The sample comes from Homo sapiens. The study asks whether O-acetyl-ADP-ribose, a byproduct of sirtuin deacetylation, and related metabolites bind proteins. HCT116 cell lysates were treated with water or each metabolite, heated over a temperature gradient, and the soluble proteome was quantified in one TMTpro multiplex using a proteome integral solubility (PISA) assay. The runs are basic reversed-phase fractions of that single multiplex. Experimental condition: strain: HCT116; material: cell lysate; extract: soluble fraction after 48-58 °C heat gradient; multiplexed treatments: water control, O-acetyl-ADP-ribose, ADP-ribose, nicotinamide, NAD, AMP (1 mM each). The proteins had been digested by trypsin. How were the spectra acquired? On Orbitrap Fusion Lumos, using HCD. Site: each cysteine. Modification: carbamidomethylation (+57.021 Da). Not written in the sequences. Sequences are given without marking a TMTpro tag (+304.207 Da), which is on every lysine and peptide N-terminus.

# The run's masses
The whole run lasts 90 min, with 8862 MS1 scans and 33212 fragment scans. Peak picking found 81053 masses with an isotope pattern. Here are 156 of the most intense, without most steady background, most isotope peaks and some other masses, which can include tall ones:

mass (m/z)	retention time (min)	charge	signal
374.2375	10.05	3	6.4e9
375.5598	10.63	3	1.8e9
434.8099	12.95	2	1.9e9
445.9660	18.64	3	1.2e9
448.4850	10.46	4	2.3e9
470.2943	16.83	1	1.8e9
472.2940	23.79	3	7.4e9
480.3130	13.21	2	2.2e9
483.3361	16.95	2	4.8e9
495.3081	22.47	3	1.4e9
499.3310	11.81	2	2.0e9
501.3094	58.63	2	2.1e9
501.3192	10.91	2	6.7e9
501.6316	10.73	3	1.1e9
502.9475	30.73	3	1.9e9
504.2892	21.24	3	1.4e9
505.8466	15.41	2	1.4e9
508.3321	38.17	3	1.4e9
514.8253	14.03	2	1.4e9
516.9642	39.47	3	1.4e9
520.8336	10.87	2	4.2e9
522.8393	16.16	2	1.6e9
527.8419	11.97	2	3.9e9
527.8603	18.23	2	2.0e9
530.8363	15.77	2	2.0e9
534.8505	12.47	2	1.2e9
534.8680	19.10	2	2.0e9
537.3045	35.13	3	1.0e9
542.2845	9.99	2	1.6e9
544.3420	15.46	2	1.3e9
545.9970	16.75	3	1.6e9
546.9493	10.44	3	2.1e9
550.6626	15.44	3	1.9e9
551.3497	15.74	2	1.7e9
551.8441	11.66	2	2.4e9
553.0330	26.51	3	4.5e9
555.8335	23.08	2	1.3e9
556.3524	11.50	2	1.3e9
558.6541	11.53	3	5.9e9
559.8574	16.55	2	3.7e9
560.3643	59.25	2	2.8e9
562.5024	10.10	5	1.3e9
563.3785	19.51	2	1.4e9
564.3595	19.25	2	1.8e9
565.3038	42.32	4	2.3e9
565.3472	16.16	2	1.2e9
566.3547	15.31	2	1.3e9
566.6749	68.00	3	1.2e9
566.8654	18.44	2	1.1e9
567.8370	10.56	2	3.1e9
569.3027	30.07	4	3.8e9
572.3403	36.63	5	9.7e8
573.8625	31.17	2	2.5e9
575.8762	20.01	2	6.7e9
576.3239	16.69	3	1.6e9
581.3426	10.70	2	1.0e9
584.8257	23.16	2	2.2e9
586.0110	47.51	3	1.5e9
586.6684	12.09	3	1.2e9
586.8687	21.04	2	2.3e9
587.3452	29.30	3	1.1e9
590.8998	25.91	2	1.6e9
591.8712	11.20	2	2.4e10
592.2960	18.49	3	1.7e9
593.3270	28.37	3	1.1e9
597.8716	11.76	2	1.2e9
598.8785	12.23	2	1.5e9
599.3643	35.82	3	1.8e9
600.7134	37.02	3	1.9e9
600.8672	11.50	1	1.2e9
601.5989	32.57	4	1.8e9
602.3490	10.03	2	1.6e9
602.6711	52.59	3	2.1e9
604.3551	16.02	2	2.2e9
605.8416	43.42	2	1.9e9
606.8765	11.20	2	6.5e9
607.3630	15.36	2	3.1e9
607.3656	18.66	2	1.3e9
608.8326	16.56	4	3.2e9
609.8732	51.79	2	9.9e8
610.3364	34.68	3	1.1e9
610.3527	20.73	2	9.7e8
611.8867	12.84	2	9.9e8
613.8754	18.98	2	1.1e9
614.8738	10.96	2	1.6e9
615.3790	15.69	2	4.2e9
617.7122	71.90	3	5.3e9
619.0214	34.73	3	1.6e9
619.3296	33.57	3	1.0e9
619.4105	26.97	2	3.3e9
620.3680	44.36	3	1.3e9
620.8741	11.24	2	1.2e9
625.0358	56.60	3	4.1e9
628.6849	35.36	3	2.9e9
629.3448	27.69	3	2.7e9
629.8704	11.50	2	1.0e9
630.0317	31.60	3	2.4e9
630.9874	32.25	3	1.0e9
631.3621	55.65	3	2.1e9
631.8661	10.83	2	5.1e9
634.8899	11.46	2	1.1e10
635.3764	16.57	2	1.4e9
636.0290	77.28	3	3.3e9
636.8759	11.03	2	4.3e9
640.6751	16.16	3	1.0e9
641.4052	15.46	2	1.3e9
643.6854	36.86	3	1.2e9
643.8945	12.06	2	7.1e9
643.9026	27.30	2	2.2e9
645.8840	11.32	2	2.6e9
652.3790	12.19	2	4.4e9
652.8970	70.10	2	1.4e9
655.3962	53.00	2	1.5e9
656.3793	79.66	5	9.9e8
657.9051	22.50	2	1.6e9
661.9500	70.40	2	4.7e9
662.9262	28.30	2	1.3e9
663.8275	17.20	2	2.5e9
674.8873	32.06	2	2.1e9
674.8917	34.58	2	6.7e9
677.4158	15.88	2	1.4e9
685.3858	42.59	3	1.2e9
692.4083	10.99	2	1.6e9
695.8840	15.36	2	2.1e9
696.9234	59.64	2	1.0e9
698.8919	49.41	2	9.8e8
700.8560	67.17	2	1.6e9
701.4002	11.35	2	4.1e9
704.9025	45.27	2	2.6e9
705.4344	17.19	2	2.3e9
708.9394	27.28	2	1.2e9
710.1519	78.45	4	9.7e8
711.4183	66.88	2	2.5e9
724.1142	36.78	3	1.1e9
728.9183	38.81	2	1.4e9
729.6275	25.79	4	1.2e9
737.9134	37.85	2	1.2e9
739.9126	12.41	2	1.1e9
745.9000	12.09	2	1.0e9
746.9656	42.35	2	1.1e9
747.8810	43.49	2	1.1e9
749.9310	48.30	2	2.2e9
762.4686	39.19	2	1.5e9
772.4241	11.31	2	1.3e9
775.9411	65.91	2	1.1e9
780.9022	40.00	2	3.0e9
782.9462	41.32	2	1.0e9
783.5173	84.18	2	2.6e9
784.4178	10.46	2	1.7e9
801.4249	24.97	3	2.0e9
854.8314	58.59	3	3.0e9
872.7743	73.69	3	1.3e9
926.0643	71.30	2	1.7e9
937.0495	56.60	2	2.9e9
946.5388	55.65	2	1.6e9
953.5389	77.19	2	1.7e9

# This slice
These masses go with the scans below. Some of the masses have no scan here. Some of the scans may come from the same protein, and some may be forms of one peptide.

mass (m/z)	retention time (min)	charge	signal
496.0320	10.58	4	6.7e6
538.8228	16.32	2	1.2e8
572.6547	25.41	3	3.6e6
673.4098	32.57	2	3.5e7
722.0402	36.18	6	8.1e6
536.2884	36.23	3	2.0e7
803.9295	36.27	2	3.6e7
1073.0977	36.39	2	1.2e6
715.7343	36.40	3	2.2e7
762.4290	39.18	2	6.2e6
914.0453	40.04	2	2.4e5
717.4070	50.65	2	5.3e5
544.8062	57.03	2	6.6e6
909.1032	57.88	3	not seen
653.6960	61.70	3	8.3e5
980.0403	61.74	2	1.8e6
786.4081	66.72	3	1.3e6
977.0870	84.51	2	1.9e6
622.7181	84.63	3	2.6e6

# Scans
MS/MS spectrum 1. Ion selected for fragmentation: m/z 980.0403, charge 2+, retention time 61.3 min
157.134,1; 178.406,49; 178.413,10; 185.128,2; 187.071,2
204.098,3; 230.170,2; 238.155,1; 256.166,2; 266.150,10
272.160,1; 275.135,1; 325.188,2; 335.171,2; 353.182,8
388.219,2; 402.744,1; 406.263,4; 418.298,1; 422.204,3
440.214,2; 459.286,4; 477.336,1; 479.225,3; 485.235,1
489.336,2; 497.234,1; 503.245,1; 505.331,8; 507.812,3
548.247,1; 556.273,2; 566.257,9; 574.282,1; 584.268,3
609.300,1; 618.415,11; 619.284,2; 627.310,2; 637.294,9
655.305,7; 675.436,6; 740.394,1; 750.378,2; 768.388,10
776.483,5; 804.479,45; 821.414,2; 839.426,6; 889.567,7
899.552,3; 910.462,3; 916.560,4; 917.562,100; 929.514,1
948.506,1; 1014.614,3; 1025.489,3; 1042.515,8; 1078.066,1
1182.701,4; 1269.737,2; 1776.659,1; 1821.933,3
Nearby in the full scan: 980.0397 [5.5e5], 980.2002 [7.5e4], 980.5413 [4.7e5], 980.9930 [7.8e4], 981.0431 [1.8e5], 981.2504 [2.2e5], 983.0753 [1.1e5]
Candidate sequences: {"TVIGELPPASSGSALAAN": "99%"}
From: Cullin-associated NEDD8-dissociated protein 1 (CAND1, Q86VP6)
Assigned peaks: 157.134 (internal AL-CO); 185.128 (internal AL); 187.071 (y2-NH3+); 204.098 (y2+); 256.166 (internal ALA); 266.150 (internal PPA); 272.160 (internal SAL); 275.135 (y3+); 353.182 (internal PPAS); 388.219 (y4+); 406.263 (b1+); 440.214 (internal PPASS); 477.336 (a2+); 497.234 (internal PPASSG); 505.331 (b2+); 618.415 (b3+); 675.436 (b4+); 776.483 (a5+); 804.479 (b5+); 889.567 (a6+); 899.552 (b6-H2O+); 917.562 (b6+); 1014.614 (b7+); 1025.489 (y12-NH3+); 1042.515 (y12+); 1182.701 (b9+); 1269.737 (b10+)

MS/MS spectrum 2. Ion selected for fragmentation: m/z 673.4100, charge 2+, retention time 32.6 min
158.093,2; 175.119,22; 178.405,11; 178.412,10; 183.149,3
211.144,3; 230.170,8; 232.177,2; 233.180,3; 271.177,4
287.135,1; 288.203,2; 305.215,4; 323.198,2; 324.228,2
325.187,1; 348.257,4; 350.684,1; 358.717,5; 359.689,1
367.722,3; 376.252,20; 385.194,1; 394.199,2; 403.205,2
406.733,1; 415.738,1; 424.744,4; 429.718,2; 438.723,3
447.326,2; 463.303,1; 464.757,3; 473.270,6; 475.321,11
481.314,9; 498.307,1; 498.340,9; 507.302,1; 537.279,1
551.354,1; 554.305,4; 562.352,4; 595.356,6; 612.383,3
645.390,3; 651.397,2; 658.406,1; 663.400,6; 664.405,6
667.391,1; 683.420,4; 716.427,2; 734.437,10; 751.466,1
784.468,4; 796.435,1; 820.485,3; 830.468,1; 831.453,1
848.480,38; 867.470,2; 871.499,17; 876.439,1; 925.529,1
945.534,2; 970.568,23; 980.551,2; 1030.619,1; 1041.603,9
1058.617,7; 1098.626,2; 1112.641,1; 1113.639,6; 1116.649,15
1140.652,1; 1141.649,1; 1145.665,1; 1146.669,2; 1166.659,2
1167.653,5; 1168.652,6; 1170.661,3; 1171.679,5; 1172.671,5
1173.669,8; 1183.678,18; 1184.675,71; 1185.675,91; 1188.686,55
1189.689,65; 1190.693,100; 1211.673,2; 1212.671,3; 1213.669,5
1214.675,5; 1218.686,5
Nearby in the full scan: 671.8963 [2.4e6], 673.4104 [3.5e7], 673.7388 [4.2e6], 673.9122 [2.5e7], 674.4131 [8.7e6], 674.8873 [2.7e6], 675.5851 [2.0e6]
Candidate sequences: {"AVSTANPLLR": "99%"}
From: Partitioning defective 6 homolog beta (PARD6B, Q9BYG5)
Assigned peaks: 158.093 (y1-NH3+); 175.119 (y1+); 271.177 (y2-NH3+); 287.135 (internal TAN); 288.203 (y2+); 305.215 (cleaved tag); 324.228 (internal PLL); 325.187 (internal NPL); 348.257 (a1+); 376.252 (b1+); 447.326 (a2+); 475.321 (b2+); 481.314 (y4-NH3+); 498.340 (y4+); 562.352 (b3+); 595.356 (y5-NH3+); 612.383 (y5+); 645.390 (b4-H2O+); 663.400 (b4+); 664.405 (p-H2O++); 683.420 (y6+); 716.427 (b5-H2O+); 734.437 (b5+); 784.468 (y7+); 820.485 (a6+); 830.468 (b6-H2O+); 831.453 (b6-NH3+); 848.480 (b6+); 871.499 (y8+); 945.534 (b7+); 970.568 (y9+); 1030.619 (a8+); 1058.617 (b8+)

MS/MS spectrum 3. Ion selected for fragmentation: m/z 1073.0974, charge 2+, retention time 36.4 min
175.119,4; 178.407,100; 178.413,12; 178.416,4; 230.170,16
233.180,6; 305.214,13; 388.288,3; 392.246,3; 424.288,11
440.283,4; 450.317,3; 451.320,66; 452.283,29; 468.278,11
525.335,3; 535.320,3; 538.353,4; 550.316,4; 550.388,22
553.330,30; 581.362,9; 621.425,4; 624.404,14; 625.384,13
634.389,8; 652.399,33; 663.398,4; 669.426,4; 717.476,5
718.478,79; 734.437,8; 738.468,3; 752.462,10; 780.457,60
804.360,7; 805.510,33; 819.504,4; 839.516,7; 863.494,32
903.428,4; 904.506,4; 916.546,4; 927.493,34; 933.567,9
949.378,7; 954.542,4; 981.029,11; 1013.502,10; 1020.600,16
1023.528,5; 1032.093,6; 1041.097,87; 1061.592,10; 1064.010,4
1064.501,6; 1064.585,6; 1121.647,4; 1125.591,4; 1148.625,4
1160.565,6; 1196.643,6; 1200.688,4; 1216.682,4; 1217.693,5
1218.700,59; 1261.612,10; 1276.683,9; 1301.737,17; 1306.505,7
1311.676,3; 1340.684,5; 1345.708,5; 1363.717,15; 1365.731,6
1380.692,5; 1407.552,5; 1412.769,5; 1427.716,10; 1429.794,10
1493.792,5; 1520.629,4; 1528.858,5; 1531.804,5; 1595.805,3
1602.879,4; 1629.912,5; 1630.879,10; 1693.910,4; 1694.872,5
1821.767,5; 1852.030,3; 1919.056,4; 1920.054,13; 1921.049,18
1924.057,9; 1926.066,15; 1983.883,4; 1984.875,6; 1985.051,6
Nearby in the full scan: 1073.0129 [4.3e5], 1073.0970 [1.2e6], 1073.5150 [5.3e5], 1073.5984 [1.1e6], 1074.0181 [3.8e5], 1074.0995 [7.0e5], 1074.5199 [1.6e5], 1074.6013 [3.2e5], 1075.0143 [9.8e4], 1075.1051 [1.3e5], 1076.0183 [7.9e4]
Candidate sequences: {"FTVQM(+15.99)PTSQSPAVK": "99%"}
From: Transcription initiation factor TFIID subunit 9 (TAF9, Q16594)
Assigned peaks: 305.214 (cleaved tag); 424.288 (a1+); 451.320 (y1+); 452.283 (b1+); 525.335 (a2+); 535.320 (b2-H2O+); 550.388 (y2+); 553.330 (b2+); 621.425 (y3+); 624.404 (a3+); 634.389 (b3-H2O+); 652.399 (b3+); 718.478 (y4+); 752.462 (a4+); 780.457 (b4+); 805.510 (y5+); 863.494 (b5-CH4SO+); 916.546 (y6-NH3+); 927.493 (b5+); 933.567 (y6+); 1020.600 (y7+); 1041.097 (p-CH4SO++); 1061.592 (b7-CH4SO+); 1064.585 (p-NH3++); 1121.647 (y8+); 1125.591 (b7+); 1148.625 (b8-CH4SO+); 1200.688 (y9-H2O+); 1218.700 (y9+); 1276.683 (b9-CH4SO+); 1301.737 (y10-CH4SO+); 1340.684 (b9+); 1363.717 (b10-CH4SO+); 1365.731 (y10+); 1427.716 (b10+); 1429.794 (y11-CH4SO+); 1493.792 (y11+); 1528.858 (y12-CH4SO+); 1531.804 (b12-CH4SO+); 1595.805 (b12+); 1629.912 (y13-CH4SO+); 1630.879 (b13-CH4SO+); 1693.910 (y13+); 1694.872 (b13+)

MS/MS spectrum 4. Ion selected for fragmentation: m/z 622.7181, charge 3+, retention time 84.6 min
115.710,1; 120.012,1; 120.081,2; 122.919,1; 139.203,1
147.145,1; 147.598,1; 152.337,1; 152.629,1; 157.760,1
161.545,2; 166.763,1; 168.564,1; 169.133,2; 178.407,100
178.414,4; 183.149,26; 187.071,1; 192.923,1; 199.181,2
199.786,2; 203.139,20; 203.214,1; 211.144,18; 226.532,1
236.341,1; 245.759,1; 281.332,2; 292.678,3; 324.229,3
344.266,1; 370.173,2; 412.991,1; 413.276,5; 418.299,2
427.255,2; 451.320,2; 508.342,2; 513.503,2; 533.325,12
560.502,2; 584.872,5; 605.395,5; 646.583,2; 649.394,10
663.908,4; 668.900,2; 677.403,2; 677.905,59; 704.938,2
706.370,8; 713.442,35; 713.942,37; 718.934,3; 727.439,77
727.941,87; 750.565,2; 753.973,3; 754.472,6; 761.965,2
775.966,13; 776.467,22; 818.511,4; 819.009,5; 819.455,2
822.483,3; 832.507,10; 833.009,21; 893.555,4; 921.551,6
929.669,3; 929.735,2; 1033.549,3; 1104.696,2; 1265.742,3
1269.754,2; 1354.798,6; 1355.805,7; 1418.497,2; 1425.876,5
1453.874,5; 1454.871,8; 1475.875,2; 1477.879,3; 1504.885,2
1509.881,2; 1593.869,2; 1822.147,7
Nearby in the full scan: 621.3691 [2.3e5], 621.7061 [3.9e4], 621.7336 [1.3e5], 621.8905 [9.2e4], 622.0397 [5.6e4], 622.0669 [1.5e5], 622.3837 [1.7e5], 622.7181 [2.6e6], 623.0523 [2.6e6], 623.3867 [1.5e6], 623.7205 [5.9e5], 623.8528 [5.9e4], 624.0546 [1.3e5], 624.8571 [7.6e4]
Candidate sequences: {"IDLRPVLGEGVPILA": "99%"}
From: Cullin-associated NEDD8-dissociated protein 1 (CAND1, Q86VP6)
Assigned peaks: 203.139 (y2+); 324.229 (internal PIL); 413.276 (y4+); 418.299 (b1+); 533.325 (b2+); 584.872 (b8++); 649.394 (b9++); 668.900 (b10-H2O++); 677.905 (b10++); 727.439 (b11++); 727.941 (b11++ iso1); 775.966 (b12++); 776.467 (b12++ iso1); 832.507 (b13++); 1354.798 (b10+); 1355.805 (b10+ iso1); 1425.876 (a11+); 1453.874 (b11+); 1454.871 (b11+ iso1)

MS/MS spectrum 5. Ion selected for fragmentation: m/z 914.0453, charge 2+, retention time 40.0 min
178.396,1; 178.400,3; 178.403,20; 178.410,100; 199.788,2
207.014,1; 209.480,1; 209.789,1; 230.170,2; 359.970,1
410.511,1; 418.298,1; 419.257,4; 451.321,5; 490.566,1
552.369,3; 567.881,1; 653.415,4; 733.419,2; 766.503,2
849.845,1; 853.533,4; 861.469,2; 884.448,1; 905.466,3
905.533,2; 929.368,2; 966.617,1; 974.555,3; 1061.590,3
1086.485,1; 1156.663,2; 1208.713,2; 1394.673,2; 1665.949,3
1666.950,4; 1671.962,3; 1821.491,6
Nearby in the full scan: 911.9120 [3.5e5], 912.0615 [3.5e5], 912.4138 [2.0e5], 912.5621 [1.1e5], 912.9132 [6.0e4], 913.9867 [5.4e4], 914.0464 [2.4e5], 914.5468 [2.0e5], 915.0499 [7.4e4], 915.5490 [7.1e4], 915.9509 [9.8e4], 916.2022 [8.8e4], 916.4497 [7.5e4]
Candidate sequences: {"NISNQLSITTK": "99%"}
From: Secernin-3 (SCRN3, Q0VDG4)
Assigned peaks: 419.257 (b1+); 451.321 (y1+); 552.369 (y2+); 653.415 (y3+); 733.419 (b4+); 766.503 (y4+); 853.533 (y5+); 861.469 (b5+); 905.533 (p-NH3++); 966.617 (y6+); 974.555 (b6+); 1061.590 (b7+); 1156.663 (b8-H2O+); 1208.713 (y8+)

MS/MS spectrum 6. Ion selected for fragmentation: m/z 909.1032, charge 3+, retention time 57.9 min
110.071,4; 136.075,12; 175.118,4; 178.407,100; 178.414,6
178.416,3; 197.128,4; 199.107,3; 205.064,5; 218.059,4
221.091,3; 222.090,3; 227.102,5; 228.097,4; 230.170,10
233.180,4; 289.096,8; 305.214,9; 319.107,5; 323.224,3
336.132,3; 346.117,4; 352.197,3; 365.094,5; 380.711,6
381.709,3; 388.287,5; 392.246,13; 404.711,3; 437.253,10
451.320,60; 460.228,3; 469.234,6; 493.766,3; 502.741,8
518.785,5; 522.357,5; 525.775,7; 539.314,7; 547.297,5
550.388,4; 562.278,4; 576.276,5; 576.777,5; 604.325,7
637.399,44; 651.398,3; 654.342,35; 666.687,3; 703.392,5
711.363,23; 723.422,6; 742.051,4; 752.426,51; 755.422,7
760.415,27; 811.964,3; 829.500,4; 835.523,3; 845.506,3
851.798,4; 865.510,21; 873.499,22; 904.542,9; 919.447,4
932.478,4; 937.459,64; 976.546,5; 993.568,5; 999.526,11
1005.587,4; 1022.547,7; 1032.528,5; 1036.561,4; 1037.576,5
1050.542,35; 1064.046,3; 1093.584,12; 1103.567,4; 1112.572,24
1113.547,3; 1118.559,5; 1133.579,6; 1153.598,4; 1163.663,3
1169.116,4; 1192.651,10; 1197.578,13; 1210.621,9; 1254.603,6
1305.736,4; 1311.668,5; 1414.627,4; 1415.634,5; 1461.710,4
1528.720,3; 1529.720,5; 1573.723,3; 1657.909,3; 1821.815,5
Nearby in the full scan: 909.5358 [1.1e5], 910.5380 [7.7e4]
Candidate sequences: {"SFDGPEIM(+15.99)GCTGCQIDWK": "99%"}
From: Nucleosome assembly protein 1-like 1 (NAP1L1, P55209)
Assigned peaks: 199.107 (internal PE-CO); 205.064 (internal M(+15.99)G); 218.059 (internal GC); 227.102 (internal PE); 289.096 (internal CQ); 305.214 (cleaved tag); 319.107 (internal GCT); 346.117 (internal GCQ); 365.094 (internal M(+15.99)GC); 392.246 (b1+); 451.320 (y1+); 539.314 (b2+); 637.399 (y2+); 654.342 (b3+); 711.363 (b4+); 752.426 (y3+); 865.510 (y4+); 919.447 (b6-H2O+); 937.459 (b6+); 976.546 (y5-NH3+); 993.568 (y5+); 1022.547 (a7+); 1032.528 (b7-H2O+); 1050.542 (b7+); 1133.579 (b8-CH4SO+); 1153.598 (y6+); 1197.578 (b8+); 1210.621 (y7+); 1254.603 (b9+); 1311.668 (y8+); 1414.627 (b10+); 1415.634 (b10+ iso1); 1528.720 (y10+); 1529.720 (y10+ iso1)

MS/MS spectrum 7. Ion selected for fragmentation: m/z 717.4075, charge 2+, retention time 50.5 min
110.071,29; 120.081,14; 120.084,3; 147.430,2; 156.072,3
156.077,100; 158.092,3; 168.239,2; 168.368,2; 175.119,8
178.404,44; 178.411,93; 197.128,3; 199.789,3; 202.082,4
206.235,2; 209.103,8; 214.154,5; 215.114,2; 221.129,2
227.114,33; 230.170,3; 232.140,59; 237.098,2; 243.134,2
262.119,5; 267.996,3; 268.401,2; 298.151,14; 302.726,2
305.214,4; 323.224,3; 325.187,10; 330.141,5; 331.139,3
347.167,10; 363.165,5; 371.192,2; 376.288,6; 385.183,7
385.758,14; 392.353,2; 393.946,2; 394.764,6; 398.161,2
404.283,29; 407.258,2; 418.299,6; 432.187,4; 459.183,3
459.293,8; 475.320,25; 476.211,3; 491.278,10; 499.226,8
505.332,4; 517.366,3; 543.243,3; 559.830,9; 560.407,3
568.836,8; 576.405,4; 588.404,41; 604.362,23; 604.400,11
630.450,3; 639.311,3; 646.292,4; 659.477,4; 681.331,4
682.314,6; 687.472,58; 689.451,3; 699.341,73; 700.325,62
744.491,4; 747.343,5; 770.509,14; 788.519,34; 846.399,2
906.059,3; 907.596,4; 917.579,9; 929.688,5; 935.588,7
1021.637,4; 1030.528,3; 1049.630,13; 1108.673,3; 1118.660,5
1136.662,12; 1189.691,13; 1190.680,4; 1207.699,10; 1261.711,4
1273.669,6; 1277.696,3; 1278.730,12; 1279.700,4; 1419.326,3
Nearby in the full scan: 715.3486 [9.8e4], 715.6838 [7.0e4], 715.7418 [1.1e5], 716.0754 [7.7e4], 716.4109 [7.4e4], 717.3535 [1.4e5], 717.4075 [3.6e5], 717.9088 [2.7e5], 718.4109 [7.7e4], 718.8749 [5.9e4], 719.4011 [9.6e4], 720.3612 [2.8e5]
Candidate sequences: {"VALVTFNSAAH": "99%"}
From: Cullin-associated NEDD8-dissociated protein 1 (CAND1, Q86VP6)
Assigned peaks: 110.071 (imm. H); 120.081 (imm. F); 156.077 (y1+); 202.082 (internal NS); 209.103 (y2-H2O+); 227.114 (y2+); 262.119 (internal FN); 298.151 (y3+); 305.214 (cleaved tag); 363.165 (internal TFN); 376.288 (a1+); 385.183 (y4+); 404.283 (b1+); 475.320 (b2+); 499.226 (y5+); 560.407 (a3+); 588.404 (b3+); 646.292 (y6+); 659.477 (a4+); 687.472 (b4+); 747.343 (y7+); 770.509 (b5-H2O+); 788.519 (b5+); 907.596 (a6+); 917.579 (b6-H2O+); 935.588 (b6+); 1021.637 (a7+); 1030.528 (y10+); 1049.630 (b7+); 1108.673 (a8+); 1118.660 (b8-H2O+); 1136.662 (b8+); 1189.691 (b9-H2O+); 1190.680 (b9-NH3+); 1207.699 (b9+); 1261.711 (b10-NH3+); 1278.730 (b10+)

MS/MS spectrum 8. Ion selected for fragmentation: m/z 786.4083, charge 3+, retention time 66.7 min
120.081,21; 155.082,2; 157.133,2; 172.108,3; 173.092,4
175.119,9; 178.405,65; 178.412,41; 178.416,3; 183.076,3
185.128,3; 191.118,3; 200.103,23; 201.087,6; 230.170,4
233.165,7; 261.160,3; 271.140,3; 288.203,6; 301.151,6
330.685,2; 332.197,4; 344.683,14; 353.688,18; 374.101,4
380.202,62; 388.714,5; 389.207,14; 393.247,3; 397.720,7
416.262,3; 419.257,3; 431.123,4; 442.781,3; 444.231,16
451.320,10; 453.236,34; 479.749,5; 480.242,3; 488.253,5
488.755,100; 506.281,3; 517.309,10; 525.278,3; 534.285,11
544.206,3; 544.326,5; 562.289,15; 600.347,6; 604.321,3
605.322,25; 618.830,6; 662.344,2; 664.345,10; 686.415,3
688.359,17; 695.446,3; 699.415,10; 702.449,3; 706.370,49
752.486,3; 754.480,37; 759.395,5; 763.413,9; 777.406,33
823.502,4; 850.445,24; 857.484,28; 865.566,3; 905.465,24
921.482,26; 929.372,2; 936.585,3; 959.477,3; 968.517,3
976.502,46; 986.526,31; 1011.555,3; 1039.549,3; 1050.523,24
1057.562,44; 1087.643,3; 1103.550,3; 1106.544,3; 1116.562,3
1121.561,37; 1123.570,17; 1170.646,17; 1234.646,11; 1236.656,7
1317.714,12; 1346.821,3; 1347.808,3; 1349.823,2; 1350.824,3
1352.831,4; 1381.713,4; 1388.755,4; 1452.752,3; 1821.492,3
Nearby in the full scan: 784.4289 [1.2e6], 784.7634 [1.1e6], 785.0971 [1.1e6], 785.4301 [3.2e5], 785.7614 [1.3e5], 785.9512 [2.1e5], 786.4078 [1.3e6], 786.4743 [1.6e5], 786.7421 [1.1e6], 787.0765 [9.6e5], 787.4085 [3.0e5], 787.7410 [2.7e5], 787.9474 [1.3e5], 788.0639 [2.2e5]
Candidate sequences: {"NDATAQAFLAEASVM(+15.99)TQLR": "99%"}
From: Tyrosine-protein kinase CSK (CSK, P41240)
Assigned peaks: 120.081 (imm. F); 175.119 (y1+); 271.140 (internal AQA); 288.203 (y2+); 301.151 (internal TAQ); 332.197 (internal AFL); 416.262 (y3+); 419.257 (b1+); 517.309 (y4+); 534.285 (b2+); 600.347 (y5-CH4SO+); 605.322 (b3+); 664.345 (y5+); 688.359 (b4-H2O+); 699.415 (y6-CH4SO+); 706.370 (b4+); 759.395 (b5-H2O+); 763.413 (y6+); 777.406 (b5+); 850.445 (y7+); 857.484 (y8-CH4SO+); 905.465 (b6+); 921.482 (y8+); 959.477 (b7-NH3+); 976.502 (b7+); 986.526 (y9-CH4SO+); 1050.523 (y9+); 1057.562 (y10-CH4SO+); 1103.550 (y10-H2O+); 1106.544 (b8-NH3+); 1121.561 (y10+); 1123.570 (b8+); 1170.646 (y11-CH4SO+); 1234.646 (y11+); 1236.656 (b9+); 1317.714 (y12-CH4SO+); 1381.713 (y12+); 1388.755 (y13-CH4SO+); 1452.752 (y13+)

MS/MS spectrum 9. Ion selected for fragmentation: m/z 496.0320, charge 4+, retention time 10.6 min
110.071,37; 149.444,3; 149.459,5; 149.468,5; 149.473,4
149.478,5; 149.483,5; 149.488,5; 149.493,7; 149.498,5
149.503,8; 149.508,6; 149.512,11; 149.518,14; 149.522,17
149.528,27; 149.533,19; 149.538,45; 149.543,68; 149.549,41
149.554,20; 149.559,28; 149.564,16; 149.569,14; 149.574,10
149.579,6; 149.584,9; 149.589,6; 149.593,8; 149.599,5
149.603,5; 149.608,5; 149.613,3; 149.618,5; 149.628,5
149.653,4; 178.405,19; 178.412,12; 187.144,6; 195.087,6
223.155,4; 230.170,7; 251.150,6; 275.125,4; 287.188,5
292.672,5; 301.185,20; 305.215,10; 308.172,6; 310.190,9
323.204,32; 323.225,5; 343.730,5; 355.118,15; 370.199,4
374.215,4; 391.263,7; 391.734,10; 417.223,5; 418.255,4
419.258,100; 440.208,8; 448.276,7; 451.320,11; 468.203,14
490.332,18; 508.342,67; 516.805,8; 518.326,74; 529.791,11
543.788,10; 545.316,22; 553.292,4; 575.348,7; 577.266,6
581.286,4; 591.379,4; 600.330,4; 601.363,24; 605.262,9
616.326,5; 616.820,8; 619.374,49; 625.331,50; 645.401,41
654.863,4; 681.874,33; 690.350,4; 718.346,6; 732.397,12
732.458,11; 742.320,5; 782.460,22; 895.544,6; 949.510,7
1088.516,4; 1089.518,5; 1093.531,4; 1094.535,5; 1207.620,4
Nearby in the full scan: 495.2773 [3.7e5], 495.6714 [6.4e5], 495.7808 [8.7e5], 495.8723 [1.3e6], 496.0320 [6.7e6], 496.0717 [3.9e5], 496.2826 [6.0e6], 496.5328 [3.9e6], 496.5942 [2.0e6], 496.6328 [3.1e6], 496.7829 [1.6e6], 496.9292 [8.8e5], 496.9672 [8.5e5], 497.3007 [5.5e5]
Candidate sequences: {"NVTLCGHLHHGK": "99%"}
From: 116 kDa U5 small nuclear ribonucleoprotein component (EFTUD2, Q15029)
Assigned peaks: 110.071 (imm. H); 195.087 (internal GH); 223.155 (internal HL-CO); 251.150 (internal HL); 275.125 (internal HH); 305.215 (cleaved tag); 308.172 (internal GHL); 323.204 (y3++); 355.118 (internal CGH); 391.263 (a1+); 391.734 (y4++); 417.223 (y8+++); 419.258 (b1+); 448.276 (y5++); 451.320 (y1+); 468.203 (internal LCGH); 490.332 (a2+); 508.342 (y2+); 516.805 (y6++); 518.326 (b2+); 543.788 (b7++); 545.316 (y7++); 591.379 (a3+); 600.330 (b8++); 601.363 (b3-H2O+); 616.820 (y8-NH3++); 619.374 (b3+); 625.331 (y8++); 645.401 (y3+); 681.874 (y9++); 732.397 (y10++); 732.458 (b4+); 782.460 (y4+); 895.544 (y5+); 949.510 (b6+)

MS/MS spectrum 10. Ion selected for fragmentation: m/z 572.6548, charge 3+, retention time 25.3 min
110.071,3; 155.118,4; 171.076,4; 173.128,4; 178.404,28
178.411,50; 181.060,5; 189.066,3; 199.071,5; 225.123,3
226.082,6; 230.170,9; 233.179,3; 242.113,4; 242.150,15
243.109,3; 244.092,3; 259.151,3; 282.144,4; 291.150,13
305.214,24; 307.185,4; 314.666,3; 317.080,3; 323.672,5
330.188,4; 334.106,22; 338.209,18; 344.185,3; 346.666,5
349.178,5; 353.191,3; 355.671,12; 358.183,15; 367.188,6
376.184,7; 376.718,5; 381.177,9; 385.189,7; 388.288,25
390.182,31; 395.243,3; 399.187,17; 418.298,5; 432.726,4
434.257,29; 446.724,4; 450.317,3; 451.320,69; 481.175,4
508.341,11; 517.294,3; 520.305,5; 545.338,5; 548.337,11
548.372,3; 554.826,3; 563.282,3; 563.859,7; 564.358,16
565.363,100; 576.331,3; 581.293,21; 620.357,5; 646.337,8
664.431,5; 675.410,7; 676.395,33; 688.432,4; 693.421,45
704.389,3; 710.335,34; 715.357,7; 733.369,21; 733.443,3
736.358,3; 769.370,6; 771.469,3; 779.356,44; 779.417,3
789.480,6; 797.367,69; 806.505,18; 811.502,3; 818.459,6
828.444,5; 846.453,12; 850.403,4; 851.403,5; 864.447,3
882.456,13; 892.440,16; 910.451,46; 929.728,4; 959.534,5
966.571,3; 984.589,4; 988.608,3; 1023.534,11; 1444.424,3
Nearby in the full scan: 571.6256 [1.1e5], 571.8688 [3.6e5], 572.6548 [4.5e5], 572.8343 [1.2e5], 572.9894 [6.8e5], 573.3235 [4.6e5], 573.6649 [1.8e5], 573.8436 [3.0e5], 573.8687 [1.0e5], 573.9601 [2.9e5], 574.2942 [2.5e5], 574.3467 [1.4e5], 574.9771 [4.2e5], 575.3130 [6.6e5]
Candidate sequences: {"EM(+15.99)ESILQNK": "99%"}
From: Secernin-3 (SCRN3, Q0VDG4)
Assigned peaks: 242.150 (internal LQ); 243.109 (internal QN); 305.214 (cleaved tag); 395.243 (y4-NH3++); 434.257 (b1+); 451.320 (y1+); 517.294 (b2-CH4SO+); 548.337 (y2-NH3+); 563.282 (b2-H2O+); 565.363 (y2+); 581.293 (b2+); 646.337 (b3-CH4SO+); 675.410 (y3-H2O+); 676.395 (y3-NH3+); 693.421 (y3+); 710.335 (b3+); 733.369 (b4-CH4SO+); 769.370 (a4+); 779.356 (b4-H2O+); 789.480 (y4-NH3+); 797.367 (b4+); 806.505 (y4+); 846.453 (b5-CH4SO+); 882.456 (a5+); 892.440 (b5-H2O+); 910.451 (b5+); 959.534 (b6-CH4SO+); 988.608 (y6-H2O+); 1023.534 (b6+)

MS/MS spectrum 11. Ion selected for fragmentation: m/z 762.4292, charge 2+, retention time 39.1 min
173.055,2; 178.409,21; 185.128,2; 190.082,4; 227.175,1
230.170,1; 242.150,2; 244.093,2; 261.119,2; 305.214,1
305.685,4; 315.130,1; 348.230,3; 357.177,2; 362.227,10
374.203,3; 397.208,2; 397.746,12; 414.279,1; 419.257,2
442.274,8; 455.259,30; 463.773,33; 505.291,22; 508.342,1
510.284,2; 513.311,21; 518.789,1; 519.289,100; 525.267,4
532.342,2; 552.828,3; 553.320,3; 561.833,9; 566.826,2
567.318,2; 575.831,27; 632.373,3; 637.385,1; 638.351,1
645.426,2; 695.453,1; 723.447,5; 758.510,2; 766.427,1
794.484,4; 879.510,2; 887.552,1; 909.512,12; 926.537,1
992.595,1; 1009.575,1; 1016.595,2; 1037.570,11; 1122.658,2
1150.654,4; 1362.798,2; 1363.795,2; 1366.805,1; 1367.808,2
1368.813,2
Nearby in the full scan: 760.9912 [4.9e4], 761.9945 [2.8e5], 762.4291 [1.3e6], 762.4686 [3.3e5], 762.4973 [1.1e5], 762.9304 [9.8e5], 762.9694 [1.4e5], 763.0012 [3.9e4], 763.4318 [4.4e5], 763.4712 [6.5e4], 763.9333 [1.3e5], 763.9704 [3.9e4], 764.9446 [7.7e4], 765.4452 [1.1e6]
Candidate sequences: {"HAPLADQILAGN": "99%"}
From: Bystin (BYSL, Q13895)
Assigned peaks: 173.055 (y2-NH3+); 185.128 (internal LA); 190.082 (y2+); 227.175 (internal IL); 242.150 (internal QI); 244.093 (y3-NH3+); 261.119 (y3+); 305.214 (cleaved tag); 315.130 (internal ADQ); 357.177 (y4-NH3+); 374.203 (y4+); 397.208 (internal PLAD); 414.279 (a1+); 442.274 (b1+); 455.259 (b6++); 510.284 (b7-H2O++); 513.311 (b2+); 519.289 (b7++); 525.267 (internal PLADQ); 566.826 (b8-H2O++); 567.318 (b8-NH3++); 575.831 (b8++); 632.373 (b9++); 638.351 (internal PLADQI); 695.453 (a4+); 723.447 (b4+); 794.484 (b5+); 909.512 (b6+); 1009.575 (a7+); 1037.570 (b7+); 1122.658 (a8+); 1150.654 (b8+)

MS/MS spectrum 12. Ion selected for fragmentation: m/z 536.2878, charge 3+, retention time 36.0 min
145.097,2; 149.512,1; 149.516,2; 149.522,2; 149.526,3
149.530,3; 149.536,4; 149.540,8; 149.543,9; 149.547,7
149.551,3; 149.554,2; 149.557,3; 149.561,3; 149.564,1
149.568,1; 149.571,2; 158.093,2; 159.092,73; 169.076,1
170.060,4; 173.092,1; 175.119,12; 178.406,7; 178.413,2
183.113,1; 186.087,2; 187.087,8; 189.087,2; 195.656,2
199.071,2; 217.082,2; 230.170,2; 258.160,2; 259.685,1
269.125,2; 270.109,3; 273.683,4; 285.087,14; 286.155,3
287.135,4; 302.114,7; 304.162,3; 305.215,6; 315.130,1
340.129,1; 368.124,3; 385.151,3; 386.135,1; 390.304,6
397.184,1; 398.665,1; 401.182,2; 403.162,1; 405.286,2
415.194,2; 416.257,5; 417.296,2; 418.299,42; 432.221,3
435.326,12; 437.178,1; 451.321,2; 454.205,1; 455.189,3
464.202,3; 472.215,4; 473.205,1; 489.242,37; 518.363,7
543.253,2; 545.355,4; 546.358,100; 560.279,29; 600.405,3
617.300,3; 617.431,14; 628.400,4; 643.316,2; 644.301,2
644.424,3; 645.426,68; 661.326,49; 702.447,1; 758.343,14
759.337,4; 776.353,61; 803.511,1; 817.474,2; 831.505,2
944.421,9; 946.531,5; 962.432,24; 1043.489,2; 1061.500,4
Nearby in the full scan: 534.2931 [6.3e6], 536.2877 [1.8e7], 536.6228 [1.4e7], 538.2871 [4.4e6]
Candidate sequences: {"LQVWDTAGQER": "99%"}
From: Ras-related protein Rab-13 (RAB13, P51153)
Assigned peaks: 145.097 (internal TA-CO); 158.093 (y1-NH3+); 159.092 (imm. W); 173.092 (internal TA); 175.119 (y1+); 186.087 (internal GQ); 189.087 (internal DT-CO); 199.071 (internal DT-H2O); 217.082 (internal DT); 286.155 (y2-H2O+); 287.135 (y2-NH3+); 302.114 (internal WD); 304.162 (y2+); 305.215 (cleaved tag); 315.130 (internal GQE); 385.151 (internal WDT-H2O); 390.304 (a1+); 401.182 (internal VWD); 403.162 (internal WDT); 415.194 (y3-NH3+); 418.299 (b1+); 432.221 (y3+); 472.215 (y4-NH3+); 473.205 (y8-NH3++); 489.242 (y4+); 518.363 (a2+); 543.253 (y5-NH3+); 546.358 (b2+); 560.279 (y5+); 617.431 (a3+); 628.400 (b3-NH3+); 643.316 (y6-H2O+); 644.301 (y6-NH3+); 645.426 (b3+); 661.326 (y6+); 758.343 (y7-H2O+); 776.353 (y7+); 803.511 (a4+); 831.505 (b4+); 944.421 (y8-H2O+); 946.531 (b5+); 962.432 (y8+); 1043.489 (y9-H2O+); 1061.500 (y9+)

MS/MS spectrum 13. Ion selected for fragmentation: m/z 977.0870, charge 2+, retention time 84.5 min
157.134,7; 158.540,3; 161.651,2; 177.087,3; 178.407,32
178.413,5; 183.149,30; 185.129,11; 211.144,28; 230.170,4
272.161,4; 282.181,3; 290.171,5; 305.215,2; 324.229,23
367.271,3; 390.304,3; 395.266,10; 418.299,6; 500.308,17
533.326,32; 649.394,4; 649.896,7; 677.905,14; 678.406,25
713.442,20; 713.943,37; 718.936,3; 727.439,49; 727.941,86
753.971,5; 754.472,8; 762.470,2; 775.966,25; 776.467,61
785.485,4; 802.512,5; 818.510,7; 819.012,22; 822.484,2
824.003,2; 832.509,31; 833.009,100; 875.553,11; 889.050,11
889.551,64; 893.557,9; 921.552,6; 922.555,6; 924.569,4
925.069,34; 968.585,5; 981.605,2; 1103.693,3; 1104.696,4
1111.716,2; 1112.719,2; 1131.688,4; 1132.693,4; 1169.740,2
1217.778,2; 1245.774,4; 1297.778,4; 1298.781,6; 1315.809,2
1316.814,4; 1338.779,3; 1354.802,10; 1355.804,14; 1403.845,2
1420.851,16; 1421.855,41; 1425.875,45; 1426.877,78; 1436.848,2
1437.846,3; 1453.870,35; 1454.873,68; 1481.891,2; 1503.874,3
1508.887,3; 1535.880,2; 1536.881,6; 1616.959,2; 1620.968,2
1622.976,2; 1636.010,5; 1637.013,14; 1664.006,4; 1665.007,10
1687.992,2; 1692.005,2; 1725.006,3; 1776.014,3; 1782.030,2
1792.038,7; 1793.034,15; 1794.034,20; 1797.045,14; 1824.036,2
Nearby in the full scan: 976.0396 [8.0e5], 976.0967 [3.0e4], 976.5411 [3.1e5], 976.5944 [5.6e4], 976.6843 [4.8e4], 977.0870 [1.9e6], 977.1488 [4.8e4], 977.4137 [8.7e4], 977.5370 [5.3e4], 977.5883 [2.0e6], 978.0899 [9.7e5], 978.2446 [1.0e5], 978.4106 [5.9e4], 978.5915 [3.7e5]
Relative to scan 4, the neutral mass is about 87.03 Da heavier. Recurring here: that scan's b2+, b9++, b10+, b10++, b11+, b11++, b12++ and b13++. Moved by the same mass: that scan's y2+ to 290.171 (y3+ here), y4+ to 500.308 (y5+ here).
Candidate sequences: {"IDLRPVLGEGVPILAS": "99%"}
From: Cullin-associated NEDD8-dissociated protein 1 (CAND1, Q86VP6)
Assigned peaks: 177.087 (y2+); 272.161 (y3-H2O+); 290.171 (y3+); 305.215 (cleaved tag); 324.229 (internal PIL); 390.304 (a1+); 395.266 (internal PILA); 418.299 (b1+); 500.308 (y5+); 533.326 (b2+); 649.394 (b9++); 677.905 (b10++); 727.439 (b11++); 727.941 (b11++ iso1); 775.966 (b12++); 785.485 (b4-NH3+); 802.512 (b4+); 832.509 (b13++); 889.050 (b14++); 924.569 (b15++); 968.585 (p-NH3++); 981.605 (b6-NH3+); 1111.716 (b7+); 1112.719 (b7+ iso1); 1297.778 (b9+); 1298.781 (b9+ iso1); 1354.802 (b10+); 1355.804 (b10+ iso1); 1420.851 (y14+); 1425.875 (a11+); 1436.848 (b11-NH3+); 1437.846 (b11-NH3+ iso1); 1453.870 (b11+); 1535.880 (y15+); 1636.010 (a13+); 1664.006 (b13+)

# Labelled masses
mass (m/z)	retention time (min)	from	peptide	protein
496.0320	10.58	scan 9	NVTLCGHLHHGK	EFTUD2
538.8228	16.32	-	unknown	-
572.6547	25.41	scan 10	EM(+15.99)ESILQNK	SCRN3
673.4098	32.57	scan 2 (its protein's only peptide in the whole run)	AVSTANPLLR	PARD6B (rests on one peptide)
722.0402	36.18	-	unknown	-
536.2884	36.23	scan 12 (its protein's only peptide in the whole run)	LQVWDTAGQER	RAB13 (rests on one peptide)
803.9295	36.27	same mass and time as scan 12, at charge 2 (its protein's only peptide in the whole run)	LQVWDTAGQER	RAB13 (rests on one peptide)
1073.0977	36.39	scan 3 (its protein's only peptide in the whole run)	FTVQM(+15.99)PTSQSPAVK	TAF9 (rests on one peptide)
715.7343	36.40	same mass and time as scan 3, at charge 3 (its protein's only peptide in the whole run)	FTVQM(+15.99)PTSQSPAVK	TAF9 (rests on one peptide)
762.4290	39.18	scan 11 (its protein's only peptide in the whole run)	HAPLADQILAGN	BYSL (rests on one peptide)
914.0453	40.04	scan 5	NISNQLSITTK	SCRN3
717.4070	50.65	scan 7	VALVTFNSAAH	CAND1
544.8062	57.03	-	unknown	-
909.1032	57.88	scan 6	SFDGPEIM(+15.99)GCTGCQIDWK	NAP1L1
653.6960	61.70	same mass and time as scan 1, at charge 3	TVIGELPPASSGSALAAN	CAND1
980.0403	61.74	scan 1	TVIGELPPASSGSALAAN	CAND1
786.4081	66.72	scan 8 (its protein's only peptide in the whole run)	NDATAQAFLAEASVM(+15.99)TQLR	CSK (rests on one peptide)
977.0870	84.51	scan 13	IDLRPVLGEGVPILAS	CAND1
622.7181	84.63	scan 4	IDLRPVLGEGVPILA	CAND1

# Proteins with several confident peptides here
- Scans 1, 4, 7 and 13: 4 peptides of Cullin-associated NEDD8-dissociated protein 1 (CAND1, Q86VP6). These scans cover residues 112-129, 642-657 and 1025-1035 of its 1230 residues.
- Scans 5 and 10: 2 peptides of Secernin-3 (SCRN3, Q0VDG4). These scans cover residues 185-195 and 384-392 of its 424 residues.